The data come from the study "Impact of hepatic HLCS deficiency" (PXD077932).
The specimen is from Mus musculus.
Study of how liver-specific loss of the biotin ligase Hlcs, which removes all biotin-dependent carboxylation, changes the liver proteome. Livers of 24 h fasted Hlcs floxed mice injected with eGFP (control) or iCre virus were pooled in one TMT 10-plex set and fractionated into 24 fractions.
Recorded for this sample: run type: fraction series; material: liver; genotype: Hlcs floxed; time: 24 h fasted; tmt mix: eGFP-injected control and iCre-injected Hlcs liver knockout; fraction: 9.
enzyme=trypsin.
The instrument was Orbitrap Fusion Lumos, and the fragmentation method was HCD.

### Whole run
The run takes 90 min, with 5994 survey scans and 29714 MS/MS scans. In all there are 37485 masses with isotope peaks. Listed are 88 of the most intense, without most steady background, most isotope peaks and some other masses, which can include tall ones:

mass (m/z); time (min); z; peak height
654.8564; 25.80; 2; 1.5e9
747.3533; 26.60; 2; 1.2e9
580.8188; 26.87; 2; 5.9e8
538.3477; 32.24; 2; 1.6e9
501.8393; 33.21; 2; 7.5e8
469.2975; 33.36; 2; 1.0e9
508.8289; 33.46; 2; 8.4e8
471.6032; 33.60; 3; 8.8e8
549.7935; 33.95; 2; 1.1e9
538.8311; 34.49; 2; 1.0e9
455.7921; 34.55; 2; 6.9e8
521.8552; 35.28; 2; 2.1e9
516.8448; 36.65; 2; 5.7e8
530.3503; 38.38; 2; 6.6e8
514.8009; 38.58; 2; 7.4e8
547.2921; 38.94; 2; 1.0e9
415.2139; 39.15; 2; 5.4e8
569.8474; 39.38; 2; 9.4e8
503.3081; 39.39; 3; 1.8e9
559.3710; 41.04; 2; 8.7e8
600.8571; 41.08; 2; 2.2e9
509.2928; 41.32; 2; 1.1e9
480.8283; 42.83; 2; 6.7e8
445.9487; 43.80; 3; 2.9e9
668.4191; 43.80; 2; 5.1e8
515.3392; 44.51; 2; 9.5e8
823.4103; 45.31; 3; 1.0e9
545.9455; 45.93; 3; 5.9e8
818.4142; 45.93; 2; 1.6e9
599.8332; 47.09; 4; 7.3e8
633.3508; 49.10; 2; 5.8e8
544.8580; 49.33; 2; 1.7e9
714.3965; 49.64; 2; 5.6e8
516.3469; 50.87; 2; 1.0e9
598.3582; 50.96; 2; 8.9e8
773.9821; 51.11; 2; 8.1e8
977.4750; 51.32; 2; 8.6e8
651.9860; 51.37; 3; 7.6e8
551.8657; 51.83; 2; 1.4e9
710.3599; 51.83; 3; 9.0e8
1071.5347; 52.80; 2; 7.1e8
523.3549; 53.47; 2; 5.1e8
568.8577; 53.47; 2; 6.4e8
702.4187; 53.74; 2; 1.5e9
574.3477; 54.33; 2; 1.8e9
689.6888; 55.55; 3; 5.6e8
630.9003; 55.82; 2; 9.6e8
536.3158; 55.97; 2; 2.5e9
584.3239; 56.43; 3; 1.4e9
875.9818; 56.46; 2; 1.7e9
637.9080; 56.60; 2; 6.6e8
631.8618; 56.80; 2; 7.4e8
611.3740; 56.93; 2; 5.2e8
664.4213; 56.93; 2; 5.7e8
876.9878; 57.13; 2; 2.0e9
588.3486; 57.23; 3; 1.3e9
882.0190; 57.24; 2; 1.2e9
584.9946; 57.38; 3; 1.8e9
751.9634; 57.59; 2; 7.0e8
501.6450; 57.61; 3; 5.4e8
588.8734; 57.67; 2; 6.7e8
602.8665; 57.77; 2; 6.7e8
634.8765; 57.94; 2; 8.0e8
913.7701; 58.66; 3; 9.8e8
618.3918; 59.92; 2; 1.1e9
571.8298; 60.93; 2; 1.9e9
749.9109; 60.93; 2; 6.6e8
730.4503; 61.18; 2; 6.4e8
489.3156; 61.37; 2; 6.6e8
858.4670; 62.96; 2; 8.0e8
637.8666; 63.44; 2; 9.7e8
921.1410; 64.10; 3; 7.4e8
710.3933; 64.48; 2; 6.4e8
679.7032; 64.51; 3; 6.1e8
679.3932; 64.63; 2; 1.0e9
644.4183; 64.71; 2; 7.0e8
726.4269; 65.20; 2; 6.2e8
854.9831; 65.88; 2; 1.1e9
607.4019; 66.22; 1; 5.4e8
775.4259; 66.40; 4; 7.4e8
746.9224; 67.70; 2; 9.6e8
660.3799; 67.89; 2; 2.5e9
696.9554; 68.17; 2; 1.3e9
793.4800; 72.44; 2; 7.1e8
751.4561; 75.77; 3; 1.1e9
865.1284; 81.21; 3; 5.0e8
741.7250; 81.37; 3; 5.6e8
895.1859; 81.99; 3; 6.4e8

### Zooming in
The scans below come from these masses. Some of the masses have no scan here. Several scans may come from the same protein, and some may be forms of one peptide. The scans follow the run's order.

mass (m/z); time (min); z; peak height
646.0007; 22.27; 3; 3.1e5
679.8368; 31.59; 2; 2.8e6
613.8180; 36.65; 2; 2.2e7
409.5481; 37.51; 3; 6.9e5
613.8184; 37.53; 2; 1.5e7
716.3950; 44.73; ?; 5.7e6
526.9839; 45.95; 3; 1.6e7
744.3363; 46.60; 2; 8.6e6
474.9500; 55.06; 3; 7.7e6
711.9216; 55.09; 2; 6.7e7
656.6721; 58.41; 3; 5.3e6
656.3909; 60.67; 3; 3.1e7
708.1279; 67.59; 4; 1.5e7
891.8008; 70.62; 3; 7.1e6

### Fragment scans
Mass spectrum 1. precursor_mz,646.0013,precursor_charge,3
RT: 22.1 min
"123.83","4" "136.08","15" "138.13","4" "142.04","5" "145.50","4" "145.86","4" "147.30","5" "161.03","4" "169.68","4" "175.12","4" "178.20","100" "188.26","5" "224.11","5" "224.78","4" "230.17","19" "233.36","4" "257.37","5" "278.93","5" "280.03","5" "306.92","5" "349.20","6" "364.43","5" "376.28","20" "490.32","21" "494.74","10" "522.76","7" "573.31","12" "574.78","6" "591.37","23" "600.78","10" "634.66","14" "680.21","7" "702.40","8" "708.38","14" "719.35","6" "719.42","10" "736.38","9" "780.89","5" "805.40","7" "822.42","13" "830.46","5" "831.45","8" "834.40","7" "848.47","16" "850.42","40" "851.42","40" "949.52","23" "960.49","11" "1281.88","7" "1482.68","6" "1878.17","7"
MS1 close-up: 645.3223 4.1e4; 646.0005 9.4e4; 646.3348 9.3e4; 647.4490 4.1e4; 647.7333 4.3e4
Candidate peptides:
#1 RGYPVYNHTEQTNK[TMT6plex] 99%
Protein: Glycine N-acyltransferase-like protein (Gm4952, Q5FW57)
Annotation:
m/z 136.08: immonium Y
m/z 230.17: tag ion
m/z 349.20: a3
m/z 376.28: y1
m/z 490.32: y2
m/z 573.31: b5
m/z 591.37: y3
m/z 702.40: y4-NH3
m/z 708.38: a6
m/z 719.35: b6-NH3
m/z 719.42: y4
m/z 736.38: b6
m/z 822.42: a7
m/z 830.46: y5-H2O
m/z 848.47: y5
m/z 850.42: b7
m/z 851.42: b7 iso1
m/z 949.52: y6

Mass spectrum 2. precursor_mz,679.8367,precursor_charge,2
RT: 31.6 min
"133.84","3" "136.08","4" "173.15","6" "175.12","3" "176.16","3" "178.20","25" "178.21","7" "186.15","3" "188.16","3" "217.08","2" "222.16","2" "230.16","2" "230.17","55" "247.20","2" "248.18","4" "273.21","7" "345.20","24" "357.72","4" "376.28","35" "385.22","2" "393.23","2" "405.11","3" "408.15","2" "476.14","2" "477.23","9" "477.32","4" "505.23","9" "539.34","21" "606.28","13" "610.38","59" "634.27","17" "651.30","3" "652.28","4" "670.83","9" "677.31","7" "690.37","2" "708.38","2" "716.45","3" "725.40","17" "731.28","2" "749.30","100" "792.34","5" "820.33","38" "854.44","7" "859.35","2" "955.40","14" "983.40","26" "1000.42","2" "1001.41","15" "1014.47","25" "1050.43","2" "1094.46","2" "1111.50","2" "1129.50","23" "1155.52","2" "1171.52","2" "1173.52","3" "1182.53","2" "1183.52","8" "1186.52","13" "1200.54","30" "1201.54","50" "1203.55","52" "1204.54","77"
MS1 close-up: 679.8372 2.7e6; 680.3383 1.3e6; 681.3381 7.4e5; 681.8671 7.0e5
Candidate peptides:
#1 [TMT6plex]-DC[Carbamidomethyl]EDAYK[TMT6plex] 99%
Protein: Mitochondrial tRNA-specific 2-thiouridylase 1 (Trmu, Q9DAT5)
Annotation:
m/z 136.08: immonium Y
m/z 230.17: tag ion
m/z 345.20: b1
m/z 376.28: y1
m/z 405.11: int(C[Carbamidomethyl]ED)
m/z 476.14: int(C[Carbamidomethyl]EDA)
m/z 477.23: a2
m/z 505.23: b2
m/z 539.34: y2
m/z 606.28: a3
m/z 610.38: y3
m/z 634.27: b3
m/z 670.83: precursor-H2O++
m/z 708.38: y4-NH3
m/z 725.40: y4
m/z 731.28: b4-H2O
m/z 749.30: b4
m/z 792.34: a5
m/z 820.33: b5
m/z 854.44: y5
m/z 955.40: a6
m/z 983.40: b6
m/z 1014.47: y6

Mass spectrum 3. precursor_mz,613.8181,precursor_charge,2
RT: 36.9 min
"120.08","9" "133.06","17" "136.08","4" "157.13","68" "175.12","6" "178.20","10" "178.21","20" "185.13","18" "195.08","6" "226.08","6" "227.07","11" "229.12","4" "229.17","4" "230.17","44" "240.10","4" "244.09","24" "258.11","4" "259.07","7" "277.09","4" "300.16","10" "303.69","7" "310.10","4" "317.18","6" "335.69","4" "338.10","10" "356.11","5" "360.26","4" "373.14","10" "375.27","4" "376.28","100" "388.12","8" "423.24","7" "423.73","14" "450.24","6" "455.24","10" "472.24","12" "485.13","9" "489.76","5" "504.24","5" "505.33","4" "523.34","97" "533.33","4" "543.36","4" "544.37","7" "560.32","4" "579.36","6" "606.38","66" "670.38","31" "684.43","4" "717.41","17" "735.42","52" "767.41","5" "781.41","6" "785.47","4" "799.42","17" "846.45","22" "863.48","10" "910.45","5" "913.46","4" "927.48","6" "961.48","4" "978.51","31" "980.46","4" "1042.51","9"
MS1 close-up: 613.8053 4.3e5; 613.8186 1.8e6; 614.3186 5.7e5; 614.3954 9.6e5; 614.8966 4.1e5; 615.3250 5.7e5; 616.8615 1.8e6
Candidate peptides:
#1 AIDQEM[Oxidation]FK[TMT6plex] 99%
Protein: Glycine N-acyltransferase-like protein (Gm4952, Q5FW57)
Annotation:
m/z 120.08: immonium F
m/z 157.13: a2
m/z 185.13: b2
m/z 229.12: int(ID)
m/z 230.17: tag ion
m/z 240.10: int(QE-H2O)
m/z 244.09: int(DQ)
m/z 258.11: int(QE)
m/z 259.07: int(EM[Oxidation]-H2O)
m/z 277.09: int(EM[Oxidation])
m/z 300.16: b3
m/z 373.14: int(DQE)
m/z 376.28: y1
m/z 455.24: y5-H2O++
m/z 505.33: y2-H2O
m/z 523.34: y2
m/z 606.38: y3-CH4SO
m/z 670.38: y3
m/z 735.42: y4-CH4SO
m/z 781.41: y4-H2O
m/z 799.42: y4
m/z 863.48: y5-CH4SO
m/z 910.45: y5-NH3
m/z 927.48: y5
m/z 978.51: y6-CH4SO
m/z 1042.51: y6

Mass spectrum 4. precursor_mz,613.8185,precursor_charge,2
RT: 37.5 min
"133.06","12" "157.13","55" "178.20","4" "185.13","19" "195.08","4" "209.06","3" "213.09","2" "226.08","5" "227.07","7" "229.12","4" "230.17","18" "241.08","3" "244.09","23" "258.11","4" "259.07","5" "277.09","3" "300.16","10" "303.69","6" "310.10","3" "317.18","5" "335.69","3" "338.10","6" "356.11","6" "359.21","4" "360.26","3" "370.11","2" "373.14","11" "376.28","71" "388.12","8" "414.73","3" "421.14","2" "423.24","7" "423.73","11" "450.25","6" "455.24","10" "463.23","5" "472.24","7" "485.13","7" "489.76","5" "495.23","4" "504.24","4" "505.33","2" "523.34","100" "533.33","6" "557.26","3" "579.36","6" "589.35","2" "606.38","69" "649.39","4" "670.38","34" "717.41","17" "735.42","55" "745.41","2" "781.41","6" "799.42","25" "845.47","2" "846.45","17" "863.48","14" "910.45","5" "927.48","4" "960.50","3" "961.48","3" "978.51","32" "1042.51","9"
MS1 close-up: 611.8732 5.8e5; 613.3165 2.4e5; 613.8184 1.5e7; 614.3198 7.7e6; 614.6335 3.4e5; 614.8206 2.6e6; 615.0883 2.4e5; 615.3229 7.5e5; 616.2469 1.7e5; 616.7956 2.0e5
Same precursor as scan 3. The peaks in common include scan 3's b2, b3, y1, y2, y3, y4, y5 and y6.
Candidate peptides:
#1 AIDQEM[Oxidation]FK[TMT6plex] 99%
Protein: Glycine N-acyltransferase-like protein (Gm4952, Q5FW57)
Annotation:
m/z 157.13: a2
m/z 185.13: b2
m/z 229.12: int(ID)
m/z 230.17: tag ion
m/z 244.09: int(DQ)
m/z 258.11: int(QE)
m/z 259.07: int(EM[Oxidation]-H2O)
m/z 277.09: int(EM[Oxidation])
m/z 300.16: b3
m/z 373.14: int(DQE)
m/z 376.28: y1
m/z 455.24: y5-H2O++
m/z 505.33: y2-H2O
m/z 523.34: y2
m/z 557.26: b5
m/z 606.38: y3-CH4SO
m/z 670.38: y3
m/z 735.42: y4-CH4SO
m/z 781.41: y4-H2O
m/z 799.42: y4
m/z 863.48: y5-CH4SO
m/z 910.45: y5-NH3
m/z 927.48: y5
m/z 978.51: y6-CH4SO
m/z 1042.51: y6

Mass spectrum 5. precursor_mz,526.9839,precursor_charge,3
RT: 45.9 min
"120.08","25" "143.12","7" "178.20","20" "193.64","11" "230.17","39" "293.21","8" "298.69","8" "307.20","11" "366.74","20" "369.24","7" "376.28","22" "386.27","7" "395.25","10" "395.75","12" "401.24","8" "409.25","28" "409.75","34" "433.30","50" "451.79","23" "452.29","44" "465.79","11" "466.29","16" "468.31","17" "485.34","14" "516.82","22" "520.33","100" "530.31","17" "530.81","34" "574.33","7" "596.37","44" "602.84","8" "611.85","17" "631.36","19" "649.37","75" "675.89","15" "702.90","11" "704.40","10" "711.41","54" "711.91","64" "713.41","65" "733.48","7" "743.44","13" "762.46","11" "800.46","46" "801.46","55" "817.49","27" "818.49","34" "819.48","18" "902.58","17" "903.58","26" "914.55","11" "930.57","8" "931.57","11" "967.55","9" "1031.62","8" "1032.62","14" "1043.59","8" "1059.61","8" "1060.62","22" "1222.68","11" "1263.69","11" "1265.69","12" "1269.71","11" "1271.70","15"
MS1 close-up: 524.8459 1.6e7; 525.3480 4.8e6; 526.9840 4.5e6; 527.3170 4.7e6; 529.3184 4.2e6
Candidate peptides:
#1 [TMT6plex]-RVQFGIESGK[TMT6plex] 99%
Protein: Pyruvate kinase PKLR (Pklr, P53657)
Annotation:
m/z 120.08: immonium F
m/z 193.64: b1++
m/z 230.17: tag ion
m/z 298.69: b3-NH3++
m/z 307.20: b3++
m/z 376.28: y1
m/z 386.27: b1
m/z 401.24: y6-H2O++
m/z 409.25: b5++
m/z 433.30: y2
m/z 465.79: b6++
m/z 468.31: b2-NH3
m/z 485.34: b2
m/z 520.33: y3
m/z 530.31: b7++
m/z 596.37: b3-NH3
m/z 631.36: y4-H2O
m/z 649.37: y4
m/z 743.44: b4-NH3
m/z 762.46: y5
m/z 800.46: b5-NH3
m/z 801.46: y6-H2O
m/z 817.49: b5
m/z 819.48: y6
m/z 902.58: a6
m/z 930.57: b6
m/z 1031.62: a7
m/z 1059.61: b7

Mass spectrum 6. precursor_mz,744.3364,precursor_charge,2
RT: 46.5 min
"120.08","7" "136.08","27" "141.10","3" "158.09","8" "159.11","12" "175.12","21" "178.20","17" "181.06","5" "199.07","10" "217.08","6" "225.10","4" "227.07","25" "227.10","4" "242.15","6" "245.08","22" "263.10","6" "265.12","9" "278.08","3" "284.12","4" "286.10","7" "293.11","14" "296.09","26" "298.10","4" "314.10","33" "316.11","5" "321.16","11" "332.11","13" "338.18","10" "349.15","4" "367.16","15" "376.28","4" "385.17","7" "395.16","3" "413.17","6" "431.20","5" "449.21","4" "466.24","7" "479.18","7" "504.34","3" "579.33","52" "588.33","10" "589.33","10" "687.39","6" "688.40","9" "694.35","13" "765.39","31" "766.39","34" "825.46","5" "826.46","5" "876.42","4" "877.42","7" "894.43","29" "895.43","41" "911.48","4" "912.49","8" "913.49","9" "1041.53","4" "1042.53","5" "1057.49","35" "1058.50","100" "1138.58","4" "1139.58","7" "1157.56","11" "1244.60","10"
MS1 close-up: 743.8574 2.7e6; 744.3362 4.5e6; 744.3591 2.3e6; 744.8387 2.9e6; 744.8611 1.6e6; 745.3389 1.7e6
Candidate peptides:
#1 EDSVYEADLQYR 99%
Protein: Integrin alpha-1 (Itga1, Q3V3R4)
Annotation:
m/z 136.08: immonium Y
m/z 158.09: y1-NH3
m/z 175.12: y1
m/z 217.08: a2
m/z 227.07: b2-H2O
m/z 242.15: int(LQ)
m/z 245.08: b2
m/z 265.12: int(YE-CO)
m/z 293.11: int(YE)
m/z 298.10: int(EAD-H2O)
m/z 314.10: b3-H2O
m/z 316.11: int(EAD)
m/z 321.16: y2-NH3
m/z 332.11: b3
m/z 338.18: y2
m/z 413.17: b4-H2O
m/z 449.21: y3-NH3
m/z 466.24: y3
m/z 479.18: int(YEAD)
m/z 579.33: y4
m/z 694.35: y5
m/z 765.39: y6
m/z 876.42: y7-H2O
m/z 894.43: y7
m/z 1057.49: y8

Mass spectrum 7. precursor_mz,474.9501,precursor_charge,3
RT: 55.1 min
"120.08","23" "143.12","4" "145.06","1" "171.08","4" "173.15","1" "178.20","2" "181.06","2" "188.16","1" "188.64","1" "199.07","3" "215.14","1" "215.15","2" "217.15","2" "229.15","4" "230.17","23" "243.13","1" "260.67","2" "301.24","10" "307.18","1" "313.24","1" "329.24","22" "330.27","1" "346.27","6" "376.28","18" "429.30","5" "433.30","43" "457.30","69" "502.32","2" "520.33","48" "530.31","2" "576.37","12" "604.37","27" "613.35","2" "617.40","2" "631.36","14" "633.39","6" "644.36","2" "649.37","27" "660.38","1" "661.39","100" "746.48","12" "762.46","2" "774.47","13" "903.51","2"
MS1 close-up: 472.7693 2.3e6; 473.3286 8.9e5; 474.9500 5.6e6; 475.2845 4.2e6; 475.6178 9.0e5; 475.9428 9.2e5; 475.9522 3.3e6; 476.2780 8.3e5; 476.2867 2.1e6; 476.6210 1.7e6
Against scan 5, this peptide measures about 156.10 Da lighter. Shared peaks include scan 5's y1, y2, y3, y4 and y5. Moved by the same mass: scan 5's b2 to 329.24 (b1 here), b5 to 661.39 (b4 here), b6 to 774.47 (b5 here), b7 to 903.51 (b6 here).
Candidate peptides:
#1 [TMT6plex]-VQFGIESGK[TMT6plex] 99%
Protein: Pyruvate kinase PKLR (Pklr, P53657)
Annotation:
m/z 120.08: immonium F
m/z 145.06: int(SG)
m/z 188.64: y1++
m/z 215.14: int(IE-CO)
m/z 217.15: y2++
m/z 230.17: tag ion
m/z 243.13: int(IE)
m/z 260.67: y3++
m/z 301.24: a1
m/z 329.24: b1
m/z 376.28: y1
m/z 429.30: a2
m/z 433.30: y2
m/z 457.30: b2
m/z 502.32: y3-H2O
m/z 520.33: y3
m/z 576.37: a3
m/z 604.37: b3
m/z 631.36: y4-H2O
m/z 633.39: a4
m/z 644.36: b4-NH3
m/z 649.37: y4
m/z 661.39: b4
m/z 746.48: a5
m/z 762.46: y5
m/z 774.47: b5
m/z 903.51: b6

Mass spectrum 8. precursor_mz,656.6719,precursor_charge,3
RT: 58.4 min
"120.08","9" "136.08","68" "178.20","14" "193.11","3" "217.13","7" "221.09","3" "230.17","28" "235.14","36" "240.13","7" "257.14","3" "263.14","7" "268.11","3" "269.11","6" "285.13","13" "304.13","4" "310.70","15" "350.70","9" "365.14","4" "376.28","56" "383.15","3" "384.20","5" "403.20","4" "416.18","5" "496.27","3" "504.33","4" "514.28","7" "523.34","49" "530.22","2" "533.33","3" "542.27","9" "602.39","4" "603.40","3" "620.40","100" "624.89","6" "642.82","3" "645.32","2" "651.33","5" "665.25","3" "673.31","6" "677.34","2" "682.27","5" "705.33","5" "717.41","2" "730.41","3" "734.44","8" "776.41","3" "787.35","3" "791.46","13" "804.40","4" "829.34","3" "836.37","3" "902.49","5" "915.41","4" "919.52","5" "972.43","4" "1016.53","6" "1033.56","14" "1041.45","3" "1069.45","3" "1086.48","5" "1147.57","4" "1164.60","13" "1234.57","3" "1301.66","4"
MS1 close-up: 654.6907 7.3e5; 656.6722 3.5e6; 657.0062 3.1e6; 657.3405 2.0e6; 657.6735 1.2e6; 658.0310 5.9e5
Candidate peptides:
#1 VYGTVFHMNQGNPFK[TMT6plex] 99%
Protein: Glycine N-acyltransferase-like protein (Gm4952, Q5FW57)
Annotation:
m/z 120.08: immonium F
m/z 136.08: immonium Y
m/z 221.09: int(YG)
m/z 230.17: tag ion
m/z 235.14: a2
m/z 257.14: int(FH-CO)
m/z 263.14: b2
m/z 269.11: int(HM)
m/z 285.13: int(FH)
m/z 310.70: y3++
m/z 376.28: y1
m/z 383.15: int(HMN)
m/z 384.20: int(VFH)
m/z 403.20: b4-H2O
m/z 416.18: int(FHM)
m/z 523.34: y2
m/z 530.22: int(FHMN)
m/z 602.39: y3-H2O
m/z 620.40: y3
m/z 642.82: y9-NH3++
m/z 651.33: y9++
m/z 717.41: y4-NH3
m/z 734.44: y4
m/z 776.41: a7
m/z 791.46: y5
m/z 804.40: b7
m/z 902.49: y6-NH3
m/z 919.52: y6
m/z 1016.53: y7-NH3
m/z 1033.56: y7
m/z 1147.57: y8-NH3
m/z 1164.60: y8
m/z 1234.57: b11
m/z 1301.66: y9

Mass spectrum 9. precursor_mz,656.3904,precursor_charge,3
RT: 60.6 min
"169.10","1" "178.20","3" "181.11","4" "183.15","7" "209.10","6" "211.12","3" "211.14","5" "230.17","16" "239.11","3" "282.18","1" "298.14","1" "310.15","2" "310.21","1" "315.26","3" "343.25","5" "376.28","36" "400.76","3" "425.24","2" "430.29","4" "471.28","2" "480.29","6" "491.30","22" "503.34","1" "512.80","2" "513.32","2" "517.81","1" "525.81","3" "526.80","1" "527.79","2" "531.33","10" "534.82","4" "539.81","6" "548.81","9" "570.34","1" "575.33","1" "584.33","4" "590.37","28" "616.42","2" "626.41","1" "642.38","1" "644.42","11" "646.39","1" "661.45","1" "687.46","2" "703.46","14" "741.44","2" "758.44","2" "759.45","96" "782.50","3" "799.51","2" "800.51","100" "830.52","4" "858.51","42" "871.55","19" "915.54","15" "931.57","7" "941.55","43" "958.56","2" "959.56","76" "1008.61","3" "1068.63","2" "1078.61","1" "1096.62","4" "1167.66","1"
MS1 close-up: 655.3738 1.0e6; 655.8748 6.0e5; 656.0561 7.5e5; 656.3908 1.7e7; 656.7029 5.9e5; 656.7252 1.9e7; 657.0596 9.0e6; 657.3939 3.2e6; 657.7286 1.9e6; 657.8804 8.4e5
Candidate peptides:
#1 [TMT6plex]-LSTLDVTHAPLVDK[TMT6plex] 99%
Protein: Glycine N-acyltransferase-like protein (Gm4952, Q5FW57)
Annotation:
m/z 169.10: int(AP)
m/z 181.11: int(HA-CO)
m/z 183.15: int(PL-CO)
m/z 209.10: int(HA)
m/z 211.12: int(TH-CO)
m/z 211.14: int(PL)
m/z 230.17: tag ion
m/z 239.11: int(TH)
m/z 282.18: int(APL)
m/z 310.15: int(THA)
m/z 310.21: int(PLV)
m/z 315.26: a1
m/z 343.25: b1
m/z 376.28: y1
m/z 400.76: y5++
m/z 425.24: int(PLVD)
m/z 430.29: b2
m/z 491.30: y2
m/z 503.34: a3
m/z 513.32: b3-H2O
m/z 531.33: b3
m/z 539.81: b8-H2O++
m/z 548.81: b8++
m/z 575.33: b9-H2O++
m/z 584.33: b9++
m/z 590.37: y3
m/z 616.42: a4
m/z 626.41: b4-H2O
m/z 644.42: b4
m/z 703.46: y4
m/z 741.44: b5-H2O
m/z 759.45: b5
m/z 782.50: y5-H2O
m/z 800.51: y5
m/z 830.52: a6
m/z 858.51: b6
m/z 871.55: y6
m/z 931.57: a7
m/z 941.55: b7-H2O
m/z 959.56: b7
m/z 1008.61: y7
m/z 1068.63: a8
m/z 1078.61: b8-H2O
m/z 1096.62: b8
m/z 1167.66: b9

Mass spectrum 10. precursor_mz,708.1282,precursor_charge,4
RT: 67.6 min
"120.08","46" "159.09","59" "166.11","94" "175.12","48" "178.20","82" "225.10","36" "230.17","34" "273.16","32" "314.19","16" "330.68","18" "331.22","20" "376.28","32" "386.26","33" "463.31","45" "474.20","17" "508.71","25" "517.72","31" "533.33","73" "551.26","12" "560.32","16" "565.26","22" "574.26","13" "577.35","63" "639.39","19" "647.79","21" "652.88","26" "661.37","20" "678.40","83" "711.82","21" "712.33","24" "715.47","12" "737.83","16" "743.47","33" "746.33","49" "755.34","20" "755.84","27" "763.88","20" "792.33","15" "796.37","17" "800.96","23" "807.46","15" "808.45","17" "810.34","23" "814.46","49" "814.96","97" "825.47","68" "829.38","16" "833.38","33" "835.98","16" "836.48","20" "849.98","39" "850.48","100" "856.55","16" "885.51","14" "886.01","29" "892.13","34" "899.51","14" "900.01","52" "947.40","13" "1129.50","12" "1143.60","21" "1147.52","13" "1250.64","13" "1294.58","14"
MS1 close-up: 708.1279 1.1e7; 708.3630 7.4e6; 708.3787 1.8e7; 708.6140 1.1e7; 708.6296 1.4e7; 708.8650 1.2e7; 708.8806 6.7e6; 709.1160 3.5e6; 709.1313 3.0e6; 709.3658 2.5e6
Candidate peptides:
#1 [TMT6plex]-GVFPLLYREPPEAVWADDVDRR 99%
Protein: Pyruvate kinase PKLR (Pklr, P53657)
Annotation:
m/z 120.08: immonium F
m/z 159.09: immonium W
m/z 166.11: y2++
m/z 175.12: y1
m/z 230.17: tag ion
m/z 273.16: y4++
m/z 314.19: y2-NH3
m/z 330.68: y5++
m/z 331.22: y2
m/z 386.26: b2
m/z 533.33: b3
m/z 652.88: b9++
m/z 715.47: a5
m/z 743.47: b5
m/z 814.46: b12++
m/z 829.38: y7-NH3
m/z 849.98: b13++
m/z 856.55: b6
m/z 899.51: b14++

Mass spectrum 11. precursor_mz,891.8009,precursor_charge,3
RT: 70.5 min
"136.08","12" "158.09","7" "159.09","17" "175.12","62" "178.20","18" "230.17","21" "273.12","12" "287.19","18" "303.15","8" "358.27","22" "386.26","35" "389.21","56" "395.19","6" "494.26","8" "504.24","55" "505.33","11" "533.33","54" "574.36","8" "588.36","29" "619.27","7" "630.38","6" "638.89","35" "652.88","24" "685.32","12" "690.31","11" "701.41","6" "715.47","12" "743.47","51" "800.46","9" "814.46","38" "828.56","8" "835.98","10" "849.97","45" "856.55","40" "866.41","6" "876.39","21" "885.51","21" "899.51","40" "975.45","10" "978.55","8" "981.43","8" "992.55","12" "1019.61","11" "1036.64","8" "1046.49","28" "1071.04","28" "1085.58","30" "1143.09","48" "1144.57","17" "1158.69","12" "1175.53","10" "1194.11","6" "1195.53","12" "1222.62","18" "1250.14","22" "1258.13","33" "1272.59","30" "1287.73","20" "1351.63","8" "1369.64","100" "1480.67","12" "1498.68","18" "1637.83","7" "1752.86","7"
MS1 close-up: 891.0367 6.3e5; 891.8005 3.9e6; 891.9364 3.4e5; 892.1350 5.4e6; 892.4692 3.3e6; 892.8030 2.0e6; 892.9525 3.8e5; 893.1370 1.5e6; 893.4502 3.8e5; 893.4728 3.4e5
Compared with scan 10, the neutral mass is about 156.10 Da lighter. Shared peaks include scan 10's b3, b5, b6, b9++, b12++, b13++, b14++ and y1.
Candidate peptides:
#1 [TMT6plex]-GVFPLLYREPPEAVWADDVDR 99%
Protein: Pyruvate kinase PKLR (Pklr, P53657)
Annotation:
m/z 136.08: immonium Y
m/z 158.09: y1-NH3
m/z 159.09: immonium W
m/z 175.12: y1
m/z 230.17: tag ion
m/z 273.12: y2-NH3
m/z 287.19: b1
m/z 358.27: a2
m/z 386.26: b2
m/z 389.21: y3
m/z 395.19: int(PPEA)
m/z 494.26: int(PPEAV)
m/z 504.24: y4
m/z 505.33: a3
m/z 533.33: b3
m/z 588.36: b8++
m/z 619.27: y5
m/z 630.38: b4
m/z 652.88: b9++
m/z 685.32: y12++
m/z 690.31: y6
m/z 701.41: b10++
m/z 715.47: a5
m/z 743.47: b5
m/z 814.46: b12++
m/z 828.56: a6
m/z 849.97: b13++
m/z 856.55: b6
m/z 876.39: y7
m/z 899.51: b14++
m/z 975.45: y8
m/z 992.55: b15++
m/z 1019.61: b7
m/z 1046.49: y9
m/z 1071.04: y18++
m/z 1085.58: b17++
m/z 1143.09: b18++
m/z 1144.57: y19++
m/z 1158.69: b8-NH3
m/z 1175.53: y10
m/z 1194.11: y20++
m/z 1250.14: b20++
m/z 1272.59: y11
m/z 1287.73: b9-NH3
m/z 1351.63: y12-H2O
m/z 1369.64: y12
m/z 1480.67: y13-H2O
m/z 1498.68: y13

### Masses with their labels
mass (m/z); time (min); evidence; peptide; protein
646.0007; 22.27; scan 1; RGYPVYNHTEQTNK[TMT6plex]; Gm4952
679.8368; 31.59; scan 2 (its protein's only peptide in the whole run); [TMT6plex]-DC[Carbamidomethyl]EDAYK[TMT6plex]; Trmu (rests on one peptide)
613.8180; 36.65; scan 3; AIDQEM[Oxidation]FK[TMT6plex]; Gm4952
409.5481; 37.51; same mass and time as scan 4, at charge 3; AIDQEM[Oxidation]FK[TMT6plex]; Gm4952
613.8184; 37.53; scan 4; AIDQEM[Oxidation]FK[TMT6plex]; Gm4952
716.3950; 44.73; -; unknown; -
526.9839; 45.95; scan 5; [TMT6plex]-RVQFGIESGK[TMT6plex]; Pklr
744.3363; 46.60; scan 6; EDSVYEADLQYR; Itga1
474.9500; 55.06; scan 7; [TMT6plex]-VQFGIESGK[TMT6plex]; Pklr
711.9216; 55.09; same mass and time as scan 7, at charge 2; [TMT6plex]-VQFGIESGK[TMT6plex]; Pklr
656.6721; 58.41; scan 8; VYGTVFHMNQGNPFK[TMT6plex]; Gm4952
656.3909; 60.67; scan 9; [TMT6plex]-LSTLDVTHAPLVDK[TMT6plex]; Gm4952
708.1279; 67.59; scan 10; [TMT6plex]-GVFPLLYREPPEAVWADDVDRR; Pklr
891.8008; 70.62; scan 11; [TMT6plex]-GVFPLLYREPPEAVWADDVDR; Pklr

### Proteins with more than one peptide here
- Scans 1, 3, 4, 8 and 9: 4 peptides of Glycine N-acyltransferase-like protein (Gm4952, Q5FW57). These scans cover residues 27-41, 162-183 and 257-270 of its 296 residues.
- Scans 5, 7, 10 and 11: 4 peptides of Pyruvate kinase PKLR (Pklr, P53657). These scans cover residues 511-541 of its 574 residues.